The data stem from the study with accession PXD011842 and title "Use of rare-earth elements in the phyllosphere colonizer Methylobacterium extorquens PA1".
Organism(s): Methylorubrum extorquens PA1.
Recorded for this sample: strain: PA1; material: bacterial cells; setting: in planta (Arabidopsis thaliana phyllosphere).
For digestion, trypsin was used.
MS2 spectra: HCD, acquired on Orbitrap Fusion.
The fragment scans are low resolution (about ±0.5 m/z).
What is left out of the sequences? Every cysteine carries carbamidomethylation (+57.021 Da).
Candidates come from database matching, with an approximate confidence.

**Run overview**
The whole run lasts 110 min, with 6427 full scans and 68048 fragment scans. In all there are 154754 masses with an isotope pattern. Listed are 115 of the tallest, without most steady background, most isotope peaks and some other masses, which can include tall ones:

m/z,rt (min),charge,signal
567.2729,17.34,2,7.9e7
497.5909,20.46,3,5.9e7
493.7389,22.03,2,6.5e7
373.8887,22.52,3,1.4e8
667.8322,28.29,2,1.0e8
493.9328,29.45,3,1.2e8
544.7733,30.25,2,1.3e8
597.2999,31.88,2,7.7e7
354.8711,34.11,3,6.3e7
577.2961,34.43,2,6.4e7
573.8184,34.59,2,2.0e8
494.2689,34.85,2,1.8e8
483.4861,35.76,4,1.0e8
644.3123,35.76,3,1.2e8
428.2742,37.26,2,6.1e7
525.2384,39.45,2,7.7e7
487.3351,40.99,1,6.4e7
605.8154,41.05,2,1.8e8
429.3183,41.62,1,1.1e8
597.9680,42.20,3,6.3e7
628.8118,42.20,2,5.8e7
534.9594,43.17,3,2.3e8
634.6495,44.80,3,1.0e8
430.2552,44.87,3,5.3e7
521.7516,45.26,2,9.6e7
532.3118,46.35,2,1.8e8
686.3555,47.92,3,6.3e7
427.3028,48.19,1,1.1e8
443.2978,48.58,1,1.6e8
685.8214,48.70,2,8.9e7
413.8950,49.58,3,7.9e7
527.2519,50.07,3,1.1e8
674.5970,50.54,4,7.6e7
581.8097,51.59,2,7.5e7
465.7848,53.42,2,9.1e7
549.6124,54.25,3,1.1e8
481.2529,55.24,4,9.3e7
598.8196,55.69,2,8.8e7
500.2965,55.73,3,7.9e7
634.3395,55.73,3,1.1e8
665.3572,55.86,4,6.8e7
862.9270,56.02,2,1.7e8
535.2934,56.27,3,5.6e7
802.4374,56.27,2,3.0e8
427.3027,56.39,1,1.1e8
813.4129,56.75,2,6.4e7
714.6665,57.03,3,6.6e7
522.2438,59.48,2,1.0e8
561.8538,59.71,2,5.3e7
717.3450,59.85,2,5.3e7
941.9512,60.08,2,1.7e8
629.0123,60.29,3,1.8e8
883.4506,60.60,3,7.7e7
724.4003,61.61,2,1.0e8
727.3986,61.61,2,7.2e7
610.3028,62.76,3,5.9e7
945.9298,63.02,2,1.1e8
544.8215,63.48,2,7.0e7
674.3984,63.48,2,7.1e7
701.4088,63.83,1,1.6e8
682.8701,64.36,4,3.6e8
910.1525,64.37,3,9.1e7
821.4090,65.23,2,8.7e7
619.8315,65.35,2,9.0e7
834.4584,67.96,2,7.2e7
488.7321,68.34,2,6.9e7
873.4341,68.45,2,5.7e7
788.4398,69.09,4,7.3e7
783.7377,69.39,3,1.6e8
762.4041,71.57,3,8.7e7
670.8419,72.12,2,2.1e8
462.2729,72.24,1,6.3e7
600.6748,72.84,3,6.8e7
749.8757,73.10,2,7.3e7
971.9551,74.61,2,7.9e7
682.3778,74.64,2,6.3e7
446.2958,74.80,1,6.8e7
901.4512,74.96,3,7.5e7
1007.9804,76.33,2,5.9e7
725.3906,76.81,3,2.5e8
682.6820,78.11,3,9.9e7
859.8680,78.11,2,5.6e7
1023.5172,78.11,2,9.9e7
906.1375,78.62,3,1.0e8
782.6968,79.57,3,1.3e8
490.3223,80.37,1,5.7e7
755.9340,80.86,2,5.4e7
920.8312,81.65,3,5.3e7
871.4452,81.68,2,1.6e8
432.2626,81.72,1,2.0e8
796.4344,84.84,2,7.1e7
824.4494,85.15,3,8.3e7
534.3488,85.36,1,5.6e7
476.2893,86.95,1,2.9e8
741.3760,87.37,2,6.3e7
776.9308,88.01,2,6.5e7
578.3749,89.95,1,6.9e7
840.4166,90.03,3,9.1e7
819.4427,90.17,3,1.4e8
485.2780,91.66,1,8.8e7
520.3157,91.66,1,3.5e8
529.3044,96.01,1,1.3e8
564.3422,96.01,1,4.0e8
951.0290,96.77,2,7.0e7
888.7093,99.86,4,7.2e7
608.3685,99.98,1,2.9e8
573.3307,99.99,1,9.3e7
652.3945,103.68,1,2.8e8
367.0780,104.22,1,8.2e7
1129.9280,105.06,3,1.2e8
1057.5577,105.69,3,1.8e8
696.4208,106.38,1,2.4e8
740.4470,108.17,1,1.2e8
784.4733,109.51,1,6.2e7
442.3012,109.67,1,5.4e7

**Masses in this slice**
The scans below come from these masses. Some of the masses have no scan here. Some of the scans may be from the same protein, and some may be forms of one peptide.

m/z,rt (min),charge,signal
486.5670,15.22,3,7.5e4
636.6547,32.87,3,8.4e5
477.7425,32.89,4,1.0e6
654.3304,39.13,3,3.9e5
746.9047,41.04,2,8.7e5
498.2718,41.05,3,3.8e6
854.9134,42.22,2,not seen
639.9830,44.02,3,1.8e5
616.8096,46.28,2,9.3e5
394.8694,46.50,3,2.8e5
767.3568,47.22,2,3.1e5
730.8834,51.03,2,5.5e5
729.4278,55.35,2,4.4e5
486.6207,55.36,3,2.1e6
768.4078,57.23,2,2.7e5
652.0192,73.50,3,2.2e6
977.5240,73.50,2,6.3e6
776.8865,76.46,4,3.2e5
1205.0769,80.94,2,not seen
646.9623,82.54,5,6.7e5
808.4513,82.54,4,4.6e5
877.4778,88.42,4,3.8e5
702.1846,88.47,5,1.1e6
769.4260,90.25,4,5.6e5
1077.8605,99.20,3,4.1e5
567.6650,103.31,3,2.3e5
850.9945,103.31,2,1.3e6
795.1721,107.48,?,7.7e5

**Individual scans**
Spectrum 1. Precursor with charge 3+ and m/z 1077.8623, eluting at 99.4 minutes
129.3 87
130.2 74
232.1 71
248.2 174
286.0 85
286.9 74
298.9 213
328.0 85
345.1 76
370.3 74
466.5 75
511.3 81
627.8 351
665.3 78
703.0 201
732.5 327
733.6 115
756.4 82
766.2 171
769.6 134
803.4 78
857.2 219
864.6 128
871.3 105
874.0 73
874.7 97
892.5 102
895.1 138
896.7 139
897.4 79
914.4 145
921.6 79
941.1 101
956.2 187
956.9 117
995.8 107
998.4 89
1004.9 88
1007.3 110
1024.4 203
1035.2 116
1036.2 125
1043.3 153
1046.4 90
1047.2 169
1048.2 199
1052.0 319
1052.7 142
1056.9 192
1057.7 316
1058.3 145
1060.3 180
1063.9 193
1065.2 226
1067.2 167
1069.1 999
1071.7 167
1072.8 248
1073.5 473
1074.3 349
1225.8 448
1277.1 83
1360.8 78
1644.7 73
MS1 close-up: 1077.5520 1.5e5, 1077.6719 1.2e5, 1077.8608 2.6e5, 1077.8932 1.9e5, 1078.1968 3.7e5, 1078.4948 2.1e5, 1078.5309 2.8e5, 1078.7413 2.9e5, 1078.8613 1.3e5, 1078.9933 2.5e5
Best candidate: LLGAVGVSGDTSDNDEICALAGIEAAGLKGETGA, about even, 60%
Annotation:
248.2 → y3
732.5 → y8
803.4 → y9
874.7 → y10
511.3 → b6
1057.7 → b12
766.2 → b16++
129.3 → y2-H2O
733.6 → y8 isotope

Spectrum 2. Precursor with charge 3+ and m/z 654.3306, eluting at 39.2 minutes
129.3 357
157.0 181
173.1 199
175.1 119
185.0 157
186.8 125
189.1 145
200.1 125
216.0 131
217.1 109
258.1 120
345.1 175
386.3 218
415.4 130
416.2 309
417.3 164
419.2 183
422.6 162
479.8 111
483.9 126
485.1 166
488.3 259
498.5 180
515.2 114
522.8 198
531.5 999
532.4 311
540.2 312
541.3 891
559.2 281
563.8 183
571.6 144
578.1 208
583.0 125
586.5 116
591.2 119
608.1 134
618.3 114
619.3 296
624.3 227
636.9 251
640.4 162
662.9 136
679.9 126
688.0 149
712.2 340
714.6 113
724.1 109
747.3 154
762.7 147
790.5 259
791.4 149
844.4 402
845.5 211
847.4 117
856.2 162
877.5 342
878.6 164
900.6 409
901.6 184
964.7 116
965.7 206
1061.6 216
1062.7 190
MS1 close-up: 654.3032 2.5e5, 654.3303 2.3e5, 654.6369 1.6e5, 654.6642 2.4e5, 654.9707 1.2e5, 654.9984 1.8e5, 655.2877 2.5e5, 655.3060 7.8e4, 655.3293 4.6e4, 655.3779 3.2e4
Best candidate: SEQAVKDAAPSSGNSILMR, almost certain, 99%
Annotation:
175.1 → y1
419.2 → y3
532.4 → y4
619.3 → y5
790.5 → y7
877.5 → y8
1061.6 → y10
531.5 → y10++
724.1 → y14++
345.1 → b3
416.2 → b4
515.2 → b5
415.4 → b8++
900.6 → b9
586.5 → b12++
662.9 → b14-H2O++
189.1 → a2
791.4 → y7 isotope
878.6 → y8 isotope
901.6 → b9 isotope

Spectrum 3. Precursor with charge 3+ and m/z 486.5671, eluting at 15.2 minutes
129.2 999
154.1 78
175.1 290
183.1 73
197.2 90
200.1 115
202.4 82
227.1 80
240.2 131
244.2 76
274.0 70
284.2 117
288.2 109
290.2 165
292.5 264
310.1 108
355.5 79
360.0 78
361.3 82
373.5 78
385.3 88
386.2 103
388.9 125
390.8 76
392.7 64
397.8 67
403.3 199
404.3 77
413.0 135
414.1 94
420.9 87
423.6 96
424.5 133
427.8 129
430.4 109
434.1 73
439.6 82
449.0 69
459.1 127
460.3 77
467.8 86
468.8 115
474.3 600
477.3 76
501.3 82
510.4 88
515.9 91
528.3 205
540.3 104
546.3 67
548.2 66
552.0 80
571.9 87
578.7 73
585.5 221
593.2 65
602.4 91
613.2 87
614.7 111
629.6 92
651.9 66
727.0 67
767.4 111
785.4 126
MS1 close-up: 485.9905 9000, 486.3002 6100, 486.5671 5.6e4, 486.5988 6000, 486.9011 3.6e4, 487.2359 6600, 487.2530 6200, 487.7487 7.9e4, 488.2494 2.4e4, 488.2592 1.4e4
Best candidate: AKPADEDEQAIDR, almost certain, 99%
Annotation:
175.1 → y1
290.2 → y2
403.3 → y3
474.3 → y4
602.4 → y5
423.6 → y7++
200.1 → b2
528.3 → b10++
385.3 → y3-H2O
386.2 → y3-NH3
183.1 → b2-NH3
404.3 → y3 isotope

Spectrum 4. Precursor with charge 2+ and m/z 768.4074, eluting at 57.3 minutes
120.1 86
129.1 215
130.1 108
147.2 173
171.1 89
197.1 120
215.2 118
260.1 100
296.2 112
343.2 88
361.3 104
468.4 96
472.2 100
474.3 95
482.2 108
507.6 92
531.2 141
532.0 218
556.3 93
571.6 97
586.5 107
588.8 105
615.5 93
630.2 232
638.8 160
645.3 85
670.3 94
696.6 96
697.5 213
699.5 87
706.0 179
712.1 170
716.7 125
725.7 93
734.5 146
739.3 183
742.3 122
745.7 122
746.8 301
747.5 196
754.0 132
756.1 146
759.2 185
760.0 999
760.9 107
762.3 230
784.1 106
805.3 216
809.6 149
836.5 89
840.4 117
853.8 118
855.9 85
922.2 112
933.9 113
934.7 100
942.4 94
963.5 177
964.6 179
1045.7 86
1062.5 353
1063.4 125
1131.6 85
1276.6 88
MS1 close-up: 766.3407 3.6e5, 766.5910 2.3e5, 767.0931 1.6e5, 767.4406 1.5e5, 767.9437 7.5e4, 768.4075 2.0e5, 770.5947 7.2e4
Best candidate: (+43.01)-YRETPDSAVITLK, about even, 40%
Annotation:
147.2 → y1
260.1 → y2
361.3 → y3
805.3 → b6
963.5 → b8
1062.5 → b9
1276.6 → b11
129.1 → y1-H2O
343.2 → y3-H2O
556.3 → y5-NH3
474.3 → y4 or b3-H2O
1063.4 → b9 isotope

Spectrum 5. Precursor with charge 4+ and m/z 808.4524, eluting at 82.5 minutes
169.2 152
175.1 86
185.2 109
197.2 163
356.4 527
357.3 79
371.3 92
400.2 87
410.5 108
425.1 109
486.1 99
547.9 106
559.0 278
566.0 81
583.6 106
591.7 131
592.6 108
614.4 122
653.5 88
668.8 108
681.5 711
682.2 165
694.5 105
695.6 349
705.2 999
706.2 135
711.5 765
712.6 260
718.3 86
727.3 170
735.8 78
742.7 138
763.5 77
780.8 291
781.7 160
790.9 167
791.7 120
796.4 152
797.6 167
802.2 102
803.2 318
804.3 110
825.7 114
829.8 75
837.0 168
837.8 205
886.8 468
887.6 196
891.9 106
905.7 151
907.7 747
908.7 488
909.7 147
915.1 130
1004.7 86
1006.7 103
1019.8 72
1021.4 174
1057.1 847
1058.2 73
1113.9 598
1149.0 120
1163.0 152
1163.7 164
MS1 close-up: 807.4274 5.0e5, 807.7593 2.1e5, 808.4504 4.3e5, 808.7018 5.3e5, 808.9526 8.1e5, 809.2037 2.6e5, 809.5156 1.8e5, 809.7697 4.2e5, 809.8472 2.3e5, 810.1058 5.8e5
Best candidate: RAEEQPHFVAAVSHLVGPDALVPVPGGVLIR, almost certain, 99%
Annotation:
175.1 → y1
711.5 → y7
907.7 → y9
1006.7 → y10
653.5 → y13++
425.1 → b7++
547.9 → b9++
583.6 → b10++
886.8 → b16++
591.7 → b16+++
915.1 → b17++
1021.4 → b19++
681.5 → b19+++
742.7 → b21+++
1163.0 → b22++
356.4 → b6++ or y7++
614.4 → y6 or b5
694.5 → y7-NH3 or b6-NH3
712.6 → y7 isotope
908.7 → y9 isotope

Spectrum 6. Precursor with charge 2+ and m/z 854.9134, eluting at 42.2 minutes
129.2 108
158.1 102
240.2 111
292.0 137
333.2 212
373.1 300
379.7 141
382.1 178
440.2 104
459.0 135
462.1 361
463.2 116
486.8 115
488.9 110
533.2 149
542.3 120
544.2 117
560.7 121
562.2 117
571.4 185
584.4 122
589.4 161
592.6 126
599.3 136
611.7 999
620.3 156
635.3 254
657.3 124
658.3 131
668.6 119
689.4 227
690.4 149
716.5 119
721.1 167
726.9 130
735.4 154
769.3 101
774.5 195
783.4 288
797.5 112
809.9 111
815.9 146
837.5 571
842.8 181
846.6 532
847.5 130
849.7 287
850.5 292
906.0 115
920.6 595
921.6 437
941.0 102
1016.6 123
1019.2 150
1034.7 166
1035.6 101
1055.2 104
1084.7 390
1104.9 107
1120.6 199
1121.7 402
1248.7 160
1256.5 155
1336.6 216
Best candidate: GSLDDTSIACKVETGR, almost certain, 99%
Annotation:
333.2 → y3
462.1 → y4
689.4 → y6
920.6 → y8
1120.6 → y10
611.7 → y11++
1336.6 → y12
373.1 → b4
589.4 → b6
158.1 → y1-NH3
240.2 → b3-H2O
658.3 → b7-H2O
463.2 → y4 isotope
921.6 → y8 isotope

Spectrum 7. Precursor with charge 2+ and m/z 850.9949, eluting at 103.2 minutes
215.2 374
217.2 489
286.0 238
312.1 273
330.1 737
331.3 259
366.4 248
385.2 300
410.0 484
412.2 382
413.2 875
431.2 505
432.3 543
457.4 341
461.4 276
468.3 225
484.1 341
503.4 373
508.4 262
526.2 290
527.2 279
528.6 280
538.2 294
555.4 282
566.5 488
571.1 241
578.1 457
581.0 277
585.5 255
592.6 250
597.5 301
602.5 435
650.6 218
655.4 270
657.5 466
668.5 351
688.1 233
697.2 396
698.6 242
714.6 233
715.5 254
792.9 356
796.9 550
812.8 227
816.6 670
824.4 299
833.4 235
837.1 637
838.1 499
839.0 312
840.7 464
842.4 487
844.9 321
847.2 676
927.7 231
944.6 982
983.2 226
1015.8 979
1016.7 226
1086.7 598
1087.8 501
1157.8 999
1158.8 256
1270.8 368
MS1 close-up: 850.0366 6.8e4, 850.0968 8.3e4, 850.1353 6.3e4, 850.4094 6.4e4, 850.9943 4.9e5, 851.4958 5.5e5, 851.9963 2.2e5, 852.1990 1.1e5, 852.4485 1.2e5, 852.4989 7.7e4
Best candidate: TDLTLAAAQTLVATALK, almost certain, 99%
Annotation:
432.3 → y4
503.4 → y5
602.5 → y6
715.5 → y7
816.6 → y8
944.6 → y9
1015.8 → y10
508.4 → y10++
1086.7 → y11
1157.8 → y12
1270.8 → y13
217.2 → b2
330.1 → b3
431.2 → b4
585.5 → y6-NH3
698.6 → y7-NH3
927.7 → y9-NH3
312.1 → b3-H2O
413.2 → b4-H2O
526.2 → b5-H2O
597.5 → b6-H2O
668.5 → b7-H2O
842.4 → prec-H2O++
1016.7 → y10 isotope
1087.8 → y11 isotope
1158.8 → y12 isotope

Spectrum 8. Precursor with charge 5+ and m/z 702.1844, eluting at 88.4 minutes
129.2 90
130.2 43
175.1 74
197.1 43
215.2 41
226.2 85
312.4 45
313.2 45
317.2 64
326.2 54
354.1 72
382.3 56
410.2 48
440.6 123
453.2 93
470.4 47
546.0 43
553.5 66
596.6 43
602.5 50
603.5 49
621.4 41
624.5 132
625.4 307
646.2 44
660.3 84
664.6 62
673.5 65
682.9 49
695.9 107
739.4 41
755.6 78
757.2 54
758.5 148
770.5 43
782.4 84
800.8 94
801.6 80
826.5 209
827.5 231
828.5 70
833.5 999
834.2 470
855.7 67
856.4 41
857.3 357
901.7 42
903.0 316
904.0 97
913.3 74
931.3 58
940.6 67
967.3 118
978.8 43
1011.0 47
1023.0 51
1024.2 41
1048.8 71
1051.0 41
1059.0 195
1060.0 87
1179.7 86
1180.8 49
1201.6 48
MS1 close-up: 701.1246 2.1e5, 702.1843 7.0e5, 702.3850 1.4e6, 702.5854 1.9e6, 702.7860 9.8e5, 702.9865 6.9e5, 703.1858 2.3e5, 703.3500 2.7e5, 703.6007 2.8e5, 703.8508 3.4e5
Best candidate: MAPVEGGLALAPGAGVALKPGGYHLMFLDLKDGLK, highly likely, 90%
Annotation:
317.2 → y3
673.5 → y6
1048.8 → y9
1179.7 → y10
1059.0 → y19++
758.5 → y21+++
800.8 → y23+++
833.5 → y24+++
755.6 → b8
826.5 → b9
129.2 → y1-H2O
770.5 → y7-H2O
827.5 → y24-H2O+++
624.5 → b7-H2O
175.1 → a2
1180.8 → y10 isotope

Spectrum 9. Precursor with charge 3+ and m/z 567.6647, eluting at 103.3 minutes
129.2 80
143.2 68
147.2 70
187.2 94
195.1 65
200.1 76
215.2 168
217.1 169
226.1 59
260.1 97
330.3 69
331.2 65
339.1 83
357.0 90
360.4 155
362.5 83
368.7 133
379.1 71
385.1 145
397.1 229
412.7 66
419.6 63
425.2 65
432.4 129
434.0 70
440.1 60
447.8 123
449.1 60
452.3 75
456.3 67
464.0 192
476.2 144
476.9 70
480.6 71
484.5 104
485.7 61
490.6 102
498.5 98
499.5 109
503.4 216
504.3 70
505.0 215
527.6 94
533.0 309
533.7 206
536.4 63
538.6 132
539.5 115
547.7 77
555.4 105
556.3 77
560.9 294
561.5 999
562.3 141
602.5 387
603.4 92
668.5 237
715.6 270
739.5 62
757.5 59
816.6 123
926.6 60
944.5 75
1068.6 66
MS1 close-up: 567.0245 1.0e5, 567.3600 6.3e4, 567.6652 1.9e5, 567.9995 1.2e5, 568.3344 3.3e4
The same neutral mass as scan 7, at another charge and at about the same time. Shared peaks include scan 7's b2, b3, y4, y5, y6, y7, y8 and y9.
Best candidate: TDLTLAAAQTLVATALK, almost certain, 99%
Annotation:
147.2 → y1
260.1 → y2
432.4 → y4
503.4 → y5
602.5 → y6
715.6 → y7
816.6 → y8
944.5 → y9
217.1 → b2
330.3 → b3
757.5 → b8
129.2 → y1-H2O
926.6 → y9-H2O
464.0 → y9-H2O++
499.5 → y10-H2O++
668.5 → b7-H2O
739.5 → b8-H2O
561.5 → prec-H2O+++
504.3 → y5 isotope
603.4 → y6 isotope

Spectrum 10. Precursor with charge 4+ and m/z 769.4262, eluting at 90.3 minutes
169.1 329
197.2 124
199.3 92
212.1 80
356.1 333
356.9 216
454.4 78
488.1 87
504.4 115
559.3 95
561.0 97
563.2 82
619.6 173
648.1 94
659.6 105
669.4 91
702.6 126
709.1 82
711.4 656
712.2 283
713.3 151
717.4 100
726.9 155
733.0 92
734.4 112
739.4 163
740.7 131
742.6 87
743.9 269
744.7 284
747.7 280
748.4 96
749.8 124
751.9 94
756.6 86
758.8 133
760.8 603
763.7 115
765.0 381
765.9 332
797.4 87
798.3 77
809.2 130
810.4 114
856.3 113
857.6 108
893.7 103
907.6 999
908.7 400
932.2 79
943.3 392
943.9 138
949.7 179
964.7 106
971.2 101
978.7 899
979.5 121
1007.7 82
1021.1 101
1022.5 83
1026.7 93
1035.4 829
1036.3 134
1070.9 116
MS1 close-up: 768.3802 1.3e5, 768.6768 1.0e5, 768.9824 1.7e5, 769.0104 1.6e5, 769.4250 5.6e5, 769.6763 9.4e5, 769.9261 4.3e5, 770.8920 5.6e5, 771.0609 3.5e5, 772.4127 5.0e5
Relative to scan 5, the neutral mass is about 156.10 Da lighter. Shared peaks include that scan's y7 and y9. Moved by the same mass, divided by the ion's charge: scan 5's b19++ to 943.3 (b18++ here).
Best candidate: AEEQPHFVAAVSHLVGPDALVPVPGGVLIR, highly likely, 90%
Annotation:
711.4 → y7
356.1 → y7++
907.6 → y9
454.4 → y9++
943.3 → b18++
978.7 → b19++
1035.4 → b20++
765.0 → prec-H2O++++
712.2 → y7 isotope
908.7 → y9 isotope

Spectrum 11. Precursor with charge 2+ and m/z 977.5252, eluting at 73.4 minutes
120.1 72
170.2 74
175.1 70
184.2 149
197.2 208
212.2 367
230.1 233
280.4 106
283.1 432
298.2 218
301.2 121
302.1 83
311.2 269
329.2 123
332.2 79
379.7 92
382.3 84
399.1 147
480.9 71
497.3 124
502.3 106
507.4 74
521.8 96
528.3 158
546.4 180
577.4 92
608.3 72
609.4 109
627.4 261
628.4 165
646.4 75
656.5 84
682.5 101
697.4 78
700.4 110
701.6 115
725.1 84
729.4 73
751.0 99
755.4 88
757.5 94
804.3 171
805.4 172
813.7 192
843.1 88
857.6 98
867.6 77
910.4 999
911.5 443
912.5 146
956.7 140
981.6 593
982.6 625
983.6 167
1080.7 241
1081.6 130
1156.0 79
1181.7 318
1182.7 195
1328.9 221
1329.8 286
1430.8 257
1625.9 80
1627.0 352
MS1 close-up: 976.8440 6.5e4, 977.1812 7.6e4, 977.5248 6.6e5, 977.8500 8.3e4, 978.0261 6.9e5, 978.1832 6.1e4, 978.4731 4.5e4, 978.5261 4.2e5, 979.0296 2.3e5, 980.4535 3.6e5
Best candidate: AGTVPVTFTVAPIGAQGPDR, almost certain, 99%
Annotation:
175.1 → y1
700.4 → y7
910.4 → y9
981.6 → y10
1080.7 → y11
1181.7 → y12
1328.9 → y13
1625.9 → y16
813.7 → y16++
230.1 → b3
329.2 → b4
212.2 → b3-H2O
311.2 → b4-H2O
507.4 → b6-H2O
608.3 → b7-H2O
755.4 → b8-H2O
301.2 → a4
497.3 → a6
120.1 → Imm-F
911.5 → y9 isotope
1081.6 → y11 isotope
1182.7 → y12 isotope

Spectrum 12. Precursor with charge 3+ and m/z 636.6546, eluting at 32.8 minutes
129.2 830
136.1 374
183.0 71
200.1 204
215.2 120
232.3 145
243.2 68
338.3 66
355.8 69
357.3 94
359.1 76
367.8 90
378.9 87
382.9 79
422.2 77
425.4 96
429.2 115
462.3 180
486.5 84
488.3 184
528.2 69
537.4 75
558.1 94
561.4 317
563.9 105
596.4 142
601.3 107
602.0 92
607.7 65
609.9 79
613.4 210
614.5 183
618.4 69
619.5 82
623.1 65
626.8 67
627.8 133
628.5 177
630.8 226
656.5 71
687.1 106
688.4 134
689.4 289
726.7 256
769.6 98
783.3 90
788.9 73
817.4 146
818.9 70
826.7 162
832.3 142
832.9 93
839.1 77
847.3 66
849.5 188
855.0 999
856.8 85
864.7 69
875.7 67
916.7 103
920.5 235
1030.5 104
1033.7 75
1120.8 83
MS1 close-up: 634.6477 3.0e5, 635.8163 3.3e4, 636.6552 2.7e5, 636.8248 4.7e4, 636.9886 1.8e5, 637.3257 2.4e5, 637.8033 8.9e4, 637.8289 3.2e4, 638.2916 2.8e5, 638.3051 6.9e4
Compared with scan 6, the neutral mass is about 199.13 Da heavier. Recurring here: scan 6's y4, y6 and y8.
Best candidate: AKGSLDDTSIACKVETGR, almost certain, 99%
Annotation:
232.3 → y2
462.3 → y4
561.4 → y5
689.4 → y6
849.5 → y7
425.4 → y7++
920.5 → y8
1033.7 → y9
726.7 → y13++
783.3 → y14++
826.7 → y15++
855.0 → y16++
200.1 → b2
129.2 → b3++
839.1 → b16++
215.2 → y2-NH3
817.4 → y15-H2O++
601.3 → b12-H2O++
630.8 → prec-H2O+++

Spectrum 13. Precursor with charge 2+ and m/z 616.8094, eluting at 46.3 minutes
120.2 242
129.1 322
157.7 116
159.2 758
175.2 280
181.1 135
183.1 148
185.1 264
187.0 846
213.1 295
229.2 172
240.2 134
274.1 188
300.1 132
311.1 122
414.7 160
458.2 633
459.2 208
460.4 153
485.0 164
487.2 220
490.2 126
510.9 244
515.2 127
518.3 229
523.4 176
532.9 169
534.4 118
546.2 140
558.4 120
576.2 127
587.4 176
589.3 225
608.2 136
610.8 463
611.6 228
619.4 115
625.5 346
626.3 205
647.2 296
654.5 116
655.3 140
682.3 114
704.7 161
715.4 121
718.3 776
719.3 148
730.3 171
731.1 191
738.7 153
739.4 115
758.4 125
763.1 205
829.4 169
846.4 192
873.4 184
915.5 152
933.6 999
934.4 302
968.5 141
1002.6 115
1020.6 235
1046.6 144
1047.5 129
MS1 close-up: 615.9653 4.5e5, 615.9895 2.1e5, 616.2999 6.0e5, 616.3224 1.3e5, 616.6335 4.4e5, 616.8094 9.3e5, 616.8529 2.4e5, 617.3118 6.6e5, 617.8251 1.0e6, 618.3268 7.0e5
Best candidate: SVISQAEDEVR, almost certain, 99%
Annotation:
175.2 → y1
274.1 → y2
518.3 → y4
647.2 → y5
718.3 → y6
846.4 → y7
933.6 → y8
1046.6 → y9
187.0 → b2
715.4 → b7
829.4 → y7-NH3
458.2 → y8-H2O++
159.2 → a2
558.4 → a6
719.3 → y6 isotope
934.4 → y8 isotope

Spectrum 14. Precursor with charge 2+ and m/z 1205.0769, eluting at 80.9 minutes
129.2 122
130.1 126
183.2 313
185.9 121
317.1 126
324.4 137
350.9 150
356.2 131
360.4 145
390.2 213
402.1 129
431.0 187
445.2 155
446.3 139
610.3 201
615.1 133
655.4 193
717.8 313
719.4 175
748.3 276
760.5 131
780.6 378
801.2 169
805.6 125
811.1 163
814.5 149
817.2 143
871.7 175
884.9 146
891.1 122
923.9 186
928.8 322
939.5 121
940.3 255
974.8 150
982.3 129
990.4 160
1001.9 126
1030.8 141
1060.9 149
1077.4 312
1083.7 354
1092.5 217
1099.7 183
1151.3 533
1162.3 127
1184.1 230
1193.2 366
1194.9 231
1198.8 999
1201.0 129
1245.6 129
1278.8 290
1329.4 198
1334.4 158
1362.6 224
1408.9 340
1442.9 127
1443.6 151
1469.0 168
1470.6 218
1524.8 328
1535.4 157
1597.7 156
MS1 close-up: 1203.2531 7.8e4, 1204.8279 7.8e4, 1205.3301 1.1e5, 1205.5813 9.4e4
Best candidate: no confident match

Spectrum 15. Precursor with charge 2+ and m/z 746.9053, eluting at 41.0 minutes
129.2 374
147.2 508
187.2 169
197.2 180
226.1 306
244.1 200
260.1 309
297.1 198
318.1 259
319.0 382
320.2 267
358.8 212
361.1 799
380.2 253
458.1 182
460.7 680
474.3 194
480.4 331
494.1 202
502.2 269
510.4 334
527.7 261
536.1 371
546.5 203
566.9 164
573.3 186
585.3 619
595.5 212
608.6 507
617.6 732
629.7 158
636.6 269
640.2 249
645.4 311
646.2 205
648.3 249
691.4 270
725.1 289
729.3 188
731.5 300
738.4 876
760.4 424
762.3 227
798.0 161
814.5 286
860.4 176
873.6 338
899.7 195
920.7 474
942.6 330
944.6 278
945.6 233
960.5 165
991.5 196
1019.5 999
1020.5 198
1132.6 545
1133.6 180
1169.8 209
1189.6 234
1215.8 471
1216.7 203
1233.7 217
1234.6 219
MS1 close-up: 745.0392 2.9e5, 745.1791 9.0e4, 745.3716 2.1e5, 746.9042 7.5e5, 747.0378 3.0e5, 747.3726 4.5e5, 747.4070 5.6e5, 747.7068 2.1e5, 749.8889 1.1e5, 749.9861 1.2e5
Best candidate: YRETPDSAVITLK, almost certain, 99%
Annotation:
147.2 → y1
260.1 → y2
361.1 → y3
474.3 → y4
573.3 → y5
731.5 → y7
320.2 → b2
762.3 → b6
1019.5 → b9
510.4 → b9++
1132.6 → b10
566.9 → b10++
1233.7 → b11
129.2 → y1-H2O
991.5 → a9
738.4 → prec-H2O++
1020.5 → b9 isotope
1133.6 → b10 isotope

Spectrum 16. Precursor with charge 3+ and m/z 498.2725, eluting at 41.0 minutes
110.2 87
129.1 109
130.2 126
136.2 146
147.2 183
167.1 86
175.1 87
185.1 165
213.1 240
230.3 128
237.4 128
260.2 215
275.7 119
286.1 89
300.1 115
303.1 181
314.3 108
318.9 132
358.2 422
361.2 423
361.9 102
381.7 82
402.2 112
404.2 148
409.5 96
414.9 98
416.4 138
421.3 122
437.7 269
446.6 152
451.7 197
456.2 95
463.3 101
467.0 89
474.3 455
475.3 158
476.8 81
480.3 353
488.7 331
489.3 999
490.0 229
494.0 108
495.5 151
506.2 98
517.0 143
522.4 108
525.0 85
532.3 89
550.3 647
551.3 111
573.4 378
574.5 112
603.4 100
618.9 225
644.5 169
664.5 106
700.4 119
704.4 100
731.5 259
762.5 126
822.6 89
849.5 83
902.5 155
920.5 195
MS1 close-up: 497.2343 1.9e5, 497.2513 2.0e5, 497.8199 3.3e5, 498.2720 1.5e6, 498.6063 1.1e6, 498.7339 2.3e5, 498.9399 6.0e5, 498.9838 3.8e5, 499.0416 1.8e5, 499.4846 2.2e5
The same neutral mass as scan 15, at another charge and at about the same time. Recurring here: that scan's y1, y2, y3, y4, y5 and y7.
Best candidate: YRETPDSAVITLK, almost certain, 99%
Annotation:
147.2 → y1
260.2 → y2
361.2 → y3
474.3 → y4
573.4 → y5
644.5 → y6
731.5 → y7
550.3 → b4
275.7 → b4++
381.7 → b6++
849.5 → b7
129.1 → y1-H2O
303.1 → b2-NH3
532.3 → b4-H2O
421.3 → a3
475.3 → y4 isotope
551.3 → b4 isotope
574.5 → y5 isotope

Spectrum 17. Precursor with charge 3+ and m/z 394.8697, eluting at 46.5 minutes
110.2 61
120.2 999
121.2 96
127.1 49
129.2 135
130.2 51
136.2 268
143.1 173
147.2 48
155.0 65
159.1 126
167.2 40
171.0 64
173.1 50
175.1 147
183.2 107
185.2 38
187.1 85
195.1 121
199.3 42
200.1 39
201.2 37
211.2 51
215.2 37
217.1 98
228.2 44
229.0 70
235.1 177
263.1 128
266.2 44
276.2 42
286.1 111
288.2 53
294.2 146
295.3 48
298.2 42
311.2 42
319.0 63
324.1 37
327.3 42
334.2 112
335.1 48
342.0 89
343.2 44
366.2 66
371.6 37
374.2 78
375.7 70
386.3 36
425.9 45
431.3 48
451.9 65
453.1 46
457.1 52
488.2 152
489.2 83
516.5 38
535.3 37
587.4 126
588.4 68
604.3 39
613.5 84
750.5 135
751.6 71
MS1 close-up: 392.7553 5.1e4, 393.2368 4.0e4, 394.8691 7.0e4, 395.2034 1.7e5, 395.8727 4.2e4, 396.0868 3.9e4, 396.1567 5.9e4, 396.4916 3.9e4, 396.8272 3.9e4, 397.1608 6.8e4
Best candidate: FDAVYVGHFK, almost certain, 99%
Annotation:
294.2 → y2
431.3 → y3
488.2 → y4
587.4 → y5
750.5 → y6
375.7 → y6++
263.1 → b2
334.2 → b3
217.1 → b4++
129.2 → y1-H2O
276.2 → y2-H2O
235.1 → a2
120.2 → Imm-F
136.2 → Imm-Y
751.6 → y6 isotope

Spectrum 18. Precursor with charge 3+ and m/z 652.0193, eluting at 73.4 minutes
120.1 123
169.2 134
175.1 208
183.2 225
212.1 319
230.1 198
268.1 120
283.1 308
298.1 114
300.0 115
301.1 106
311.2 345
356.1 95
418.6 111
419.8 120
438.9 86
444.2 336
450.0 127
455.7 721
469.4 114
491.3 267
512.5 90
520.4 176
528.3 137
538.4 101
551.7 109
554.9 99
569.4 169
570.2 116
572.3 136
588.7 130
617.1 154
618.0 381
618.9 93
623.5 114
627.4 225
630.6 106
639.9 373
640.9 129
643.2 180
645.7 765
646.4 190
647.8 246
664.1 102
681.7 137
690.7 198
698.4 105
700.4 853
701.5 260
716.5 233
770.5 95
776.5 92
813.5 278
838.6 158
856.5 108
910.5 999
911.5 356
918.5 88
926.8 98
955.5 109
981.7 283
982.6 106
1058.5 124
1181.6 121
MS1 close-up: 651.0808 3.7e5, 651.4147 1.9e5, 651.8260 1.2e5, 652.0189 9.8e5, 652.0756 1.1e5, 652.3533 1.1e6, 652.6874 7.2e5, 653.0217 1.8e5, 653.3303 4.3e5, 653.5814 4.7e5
The same neutral mass as scan 11, in a different charge state and at about the same time. The peaks in common include that scan's b3, y1, y7, y9, y10 and y12.
Best candidate: AGTVPVTFTVAPIGAQGPDR, almost certain, 99%
Annotation:
175.1 → y1
444.2 → y4
572.3 → y5
643.2 → y6
700.4 → y7
910.5 → y9
455.7 → y9++
981.7 → y10
491.3 → y10++
1181.6 → y12
230.1 → b3
212.1 → b3-H2O
311.2 → b4-H2O
856.5 → b9-H2O
955.5 → b10-H2O
813.5 → y8 or y16++
120.1 → Imm-F
701.5 → y7 isotope
911.5 → y9 isotope
982.6 → y10 isotope

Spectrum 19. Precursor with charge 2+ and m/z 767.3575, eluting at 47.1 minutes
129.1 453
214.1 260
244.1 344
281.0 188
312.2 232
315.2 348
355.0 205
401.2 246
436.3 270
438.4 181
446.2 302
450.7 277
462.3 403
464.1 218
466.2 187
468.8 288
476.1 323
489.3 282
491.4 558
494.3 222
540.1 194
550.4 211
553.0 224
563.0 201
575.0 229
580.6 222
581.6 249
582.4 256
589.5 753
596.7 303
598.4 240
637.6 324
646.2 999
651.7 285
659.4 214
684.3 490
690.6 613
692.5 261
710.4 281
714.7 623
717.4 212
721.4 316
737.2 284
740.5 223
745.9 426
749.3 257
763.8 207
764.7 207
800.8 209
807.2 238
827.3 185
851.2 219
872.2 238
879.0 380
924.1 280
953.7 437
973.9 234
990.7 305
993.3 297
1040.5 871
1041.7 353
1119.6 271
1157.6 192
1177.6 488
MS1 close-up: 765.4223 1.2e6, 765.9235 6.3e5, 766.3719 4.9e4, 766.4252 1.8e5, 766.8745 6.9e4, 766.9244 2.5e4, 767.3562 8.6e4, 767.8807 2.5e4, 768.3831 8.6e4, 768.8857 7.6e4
Best candidate: (+43.01)-AEIHSMTTEGGVMK, about even, 55%
Annotation:
491.4 → y5
721.4 → y7
953.7 → y9
1040.5 → y10
1177.6 → y11
589.5 → y11++
646.2 → y12++
710.4 → y13++
244.1 → b2
494.3 → b4
1157.6 → b11
129.1 → y1-H2O
1041.7 → y10 isotope

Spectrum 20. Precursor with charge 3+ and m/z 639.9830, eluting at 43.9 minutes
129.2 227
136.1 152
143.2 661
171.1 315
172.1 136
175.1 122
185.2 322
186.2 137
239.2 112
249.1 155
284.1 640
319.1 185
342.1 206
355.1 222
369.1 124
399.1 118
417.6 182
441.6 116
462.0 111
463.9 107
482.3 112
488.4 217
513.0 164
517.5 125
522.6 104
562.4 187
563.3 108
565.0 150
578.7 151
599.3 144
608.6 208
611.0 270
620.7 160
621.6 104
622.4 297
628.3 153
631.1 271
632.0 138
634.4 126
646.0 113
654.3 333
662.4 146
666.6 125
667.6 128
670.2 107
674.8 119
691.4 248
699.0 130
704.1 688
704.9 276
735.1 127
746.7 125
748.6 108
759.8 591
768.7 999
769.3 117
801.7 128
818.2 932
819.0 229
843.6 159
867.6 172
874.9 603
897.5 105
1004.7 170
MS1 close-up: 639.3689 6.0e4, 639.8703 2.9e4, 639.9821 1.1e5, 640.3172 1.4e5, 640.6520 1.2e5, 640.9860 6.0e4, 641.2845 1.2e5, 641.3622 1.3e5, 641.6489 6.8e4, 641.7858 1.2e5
Best candidate: GLLVEGEWHDKGYDTAK, almost certain, 99%
Annotation:
319.1 → y3
654.3 → y6
897.5 → y8
611.0 → y10++
704.1 → y12++
768.7 → y13++
818.2 → y14++
874.9 → y15++
171.1 → b2
284.1 → b3
143.2 → a2
136.1 → Imm-Y

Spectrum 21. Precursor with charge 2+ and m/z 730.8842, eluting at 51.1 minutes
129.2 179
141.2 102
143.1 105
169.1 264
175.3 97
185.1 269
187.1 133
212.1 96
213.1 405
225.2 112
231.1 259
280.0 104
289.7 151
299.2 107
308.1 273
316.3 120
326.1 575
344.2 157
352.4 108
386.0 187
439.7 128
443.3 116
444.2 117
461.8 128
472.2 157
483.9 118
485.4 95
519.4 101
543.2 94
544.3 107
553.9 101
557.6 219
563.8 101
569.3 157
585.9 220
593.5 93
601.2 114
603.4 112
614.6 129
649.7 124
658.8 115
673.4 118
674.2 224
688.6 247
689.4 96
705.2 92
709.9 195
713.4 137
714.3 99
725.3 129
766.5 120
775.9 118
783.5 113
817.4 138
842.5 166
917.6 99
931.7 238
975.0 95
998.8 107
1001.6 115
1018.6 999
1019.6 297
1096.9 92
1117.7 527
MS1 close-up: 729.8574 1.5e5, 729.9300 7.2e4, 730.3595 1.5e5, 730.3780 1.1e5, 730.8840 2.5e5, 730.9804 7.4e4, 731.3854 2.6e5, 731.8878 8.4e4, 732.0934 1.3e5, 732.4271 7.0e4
Best candidate: ETIVSNESAEIIR, almost certain, 99%
Annotation:
175.3 → y1
688.6 → y6
817.4 → y7
1018.6 → y9
1117.7 → y10
231.1 → b2
344.2 → b3
443.3 → b4
213.1 → b2-H2O
326.1 → b3-H2O
842.5 → b8-H2O
316.3 → a3
689.4 → y6 isotope
1019.6 → y9 isotope

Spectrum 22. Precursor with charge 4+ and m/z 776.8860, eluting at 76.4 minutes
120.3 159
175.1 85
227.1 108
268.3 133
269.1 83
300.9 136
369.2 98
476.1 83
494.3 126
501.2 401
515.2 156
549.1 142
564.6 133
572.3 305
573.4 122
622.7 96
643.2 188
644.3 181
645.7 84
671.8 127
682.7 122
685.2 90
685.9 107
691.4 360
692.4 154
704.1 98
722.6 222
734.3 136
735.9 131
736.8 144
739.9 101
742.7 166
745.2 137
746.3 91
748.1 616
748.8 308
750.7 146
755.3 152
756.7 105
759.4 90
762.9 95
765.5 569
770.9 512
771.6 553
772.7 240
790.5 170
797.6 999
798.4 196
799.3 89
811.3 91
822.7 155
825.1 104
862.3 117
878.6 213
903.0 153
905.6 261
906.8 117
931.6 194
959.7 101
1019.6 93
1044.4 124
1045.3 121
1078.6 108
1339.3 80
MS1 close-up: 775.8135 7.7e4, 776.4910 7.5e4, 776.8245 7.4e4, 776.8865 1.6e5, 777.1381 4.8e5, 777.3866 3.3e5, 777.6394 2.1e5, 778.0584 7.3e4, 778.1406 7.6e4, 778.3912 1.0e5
Best candidate: HYYGSHPGINPTGIVPLGPELDFAAPNDR, almost certain, 99%
Annotation:
175.1 → y1
501.2 → y4
572.3 → y5
643.2 → y6
790.5 → y7
905.6 → y8
756.7 → y14++
300.9 → b2
745.2 → b6
691.4 → b13++
748.1 → b14++
797.6 → b15++
564.6 → b16+++
1044.4 → b20++
734.3 → b21+++
862.3 → y25+++ or y16++
120.3 → Imm-F
573.4 → y5 isotope
906.8 → y8 isotope

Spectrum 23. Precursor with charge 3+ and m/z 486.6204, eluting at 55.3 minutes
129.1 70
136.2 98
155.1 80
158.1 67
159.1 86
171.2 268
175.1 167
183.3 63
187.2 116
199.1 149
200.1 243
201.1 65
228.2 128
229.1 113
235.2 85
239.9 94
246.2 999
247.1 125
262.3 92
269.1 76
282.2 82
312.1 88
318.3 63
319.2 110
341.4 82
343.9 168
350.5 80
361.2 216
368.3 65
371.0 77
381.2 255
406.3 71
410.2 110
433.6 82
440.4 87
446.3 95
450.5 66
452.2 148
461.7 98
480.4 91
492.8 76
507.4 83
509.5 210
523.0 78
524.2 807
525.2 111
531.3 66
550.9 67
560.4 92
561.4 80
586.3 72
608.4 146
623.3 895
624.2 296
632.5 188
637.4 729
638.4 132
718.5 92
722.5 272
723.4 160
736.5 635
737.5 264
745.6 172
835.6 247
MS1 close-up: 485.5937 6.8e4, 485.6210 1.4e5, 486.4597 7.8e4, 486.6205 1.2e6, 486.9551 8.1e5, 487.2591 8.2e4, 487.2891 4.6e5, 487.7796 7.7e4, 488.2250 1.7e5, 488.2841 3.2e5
Best candidate: NLKPLAVVVYDAR, almost certain, 99%
Annotation:
175.1 → y1
246.2 → y2
361.2 → y3
524.2 → y4
623.3 → y5
722.5 → y6
228.2 → b2
637.4 → b6
319.2 → b6++
736.5 → b7
835.6 → b8
158.1 → y1-NH3
718.5 → b7-H2O
200.1 → a2
136.2 → Imm-Y
525.2 → y4 isotope
624.2 → y5 isotope
638.4 → b6 isotope
723.4 → y6 isotope
737.5 → b7 isotope

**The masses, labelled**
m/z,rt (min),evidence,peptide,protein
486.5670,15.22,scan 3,AKPADEDEQAIDR,Uncharacterized protein (A0A1P8QP89)
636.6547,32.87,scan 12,AKGSLDDTSIACKVETGR,OsmC family protein (A0A1S1NZ19)
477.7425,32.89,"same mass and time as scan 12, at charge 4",AKGSLDDTSIACKVETGR,OsmC family protein (A0A1S1NZ19)
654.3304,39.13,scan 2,SEQAVKDAAPSSGNSILMR,Uncharacterized protein (A0AAX3WIY2)
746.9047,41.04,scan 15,YRETPDSAVITLK,OsmC family protein (A0A1S1NZ19)
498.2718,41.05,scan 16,YRETPDSAVITLK,OsmC family protein (A0A1S1NZ19)
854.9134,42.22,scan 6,GSLDDTSIACKVETGR,OsmC family protein (A0A1S1NZ19)
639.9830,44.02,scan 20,GLLVEGEWHDKGYDTAK,Glutathione S-transferase family protein (A0AAX3WPB7)
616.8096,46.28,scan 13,SVISQAEDEVR,Uncharacterized protein (A0AAX3WIY2)
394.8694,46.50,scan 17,FDAVYVGHFK,Glutathione S-transferase family protein (A0AAX3WPB7)
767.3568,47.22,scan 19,(+43.01)-AEIHSMTTEGGVMK (uncertain),"DUF1775 domain-containing protein (A0AAX3WMQ2), if the peptide is right"
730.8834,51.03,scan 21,ETIVSNESAEIIR,Glutathione S-transferase family protein (A0AAX3WPB7)
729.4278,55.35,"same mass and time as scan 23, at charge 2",NLKPLAVVVYDAR,GlcG protein (A0A2N9AKA7)
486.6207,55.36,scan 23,NLKPLAVVVYDAR,GlcG protein (A0A2N9AKA7)
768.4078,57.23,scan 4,(+43.01)-YRETPDSAVITLK (only a guess),"OsmC family protein (A0A1S1NZ19), if the peptide is right"
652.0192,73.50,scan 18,AGTVPVTFTVAPIGAQGPDR,DUF1775 domain-containing protein (A0AAX3WMQ2)
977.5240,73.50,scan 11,AGTVPVTFTVAPIGAQGPDR,DUF1775 domain-containing protein (A0AAX3WMQ2)
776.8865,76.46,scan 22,HYYGSHPGINPTGIVPLGPELDFAAPNDR,Glutathione S-transferase family protein (A0AAX3WPB7)
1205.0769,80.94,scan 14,unlabelled,-
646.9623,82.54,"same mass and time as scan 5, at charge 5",RAEEQPHFVAAVSHLVGPDALVPVPGGVLIR,GlcG protein (A0A2N9AKA7)
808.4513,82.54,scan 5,RAEEQPHFVAAVSHLVGPDALVPVPGGVLIR,GlcG protein (A0A2N9AKA7)
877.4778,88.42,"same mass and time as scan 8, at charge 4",MAPVEGGLALAPGAGVALKPGGYHLMFLDLKDGLK,DUF1775 domain-containing protein (A0AAX3WMQ2)
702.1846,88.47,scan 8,MAPVEGGLALAPGAGVALKPGGYHLMFLDLKDGLK,DUF1775 domain-containing protein (A0AAX3WMQ2)
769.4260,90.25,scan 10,AEEQPHFVAAVSHLVGPDALVPVPGGVLIR,GlcG protein (A0A2N9AKA7)
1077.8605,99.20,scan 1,LLGAVGVSGDTSDNDEICALAGIEAAGLKGETGA (uncertain),"GlcG protein (A0A2N9AKA7), if the peptide is right"
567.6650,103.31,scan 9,TDLTLAAAQTLVATALK,GlcG protein (A0A2N9AKA7)
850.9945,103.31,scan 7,TDLTLAAAQTLVATALK,GlcG protein (A0A2N9AKA7)
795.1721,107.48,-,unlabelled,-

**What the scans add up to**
- Scans 2 and 13: 2 peptides of Uncharacterized protein (KEC54_03890, A0AAX3WIY2, Methylorubrum extorquens). These scans cover residues 2-20 and 89-99 of its 163 residues.
- Scans 5, 7, 9, 10 and 23: 4 peptides of GlcG protein (TK0001_1166, A0A2N9AKA7, Methylorubrum extorquens). These scans cover residues 2-18, 24-36 and 76-106 of its 145 residues. Scan 1 may belong here too.
- Scans 6, 12, 15 and 16: 3 peptides of OsmC family protein (BK022_15310, A0A1S1NZ19, Methylorubrum extorquens). These scans cover residues 17-47 of its 169 residues. Scan 4 may belong here too.
- Scans 8, 11 and 18: 2 peptides of DUF1775 domain-containing protein (KEC54_08050, A0AAX3WMQ2, Methylorubrum extorquens). These scans cover residues 273-307 and 321-340 of its 362 residues. Scan 19 may belong here too.
- Scans 17, 20, 21 and 22: 4 peptides of Glutathione S-transferase family protein (KEC54_12705, A0AAX3WPB7, Methylorubrum extorquens). These scans cover residues 2-18, 145-157, 249-258 and 295-323 of its 329 residues.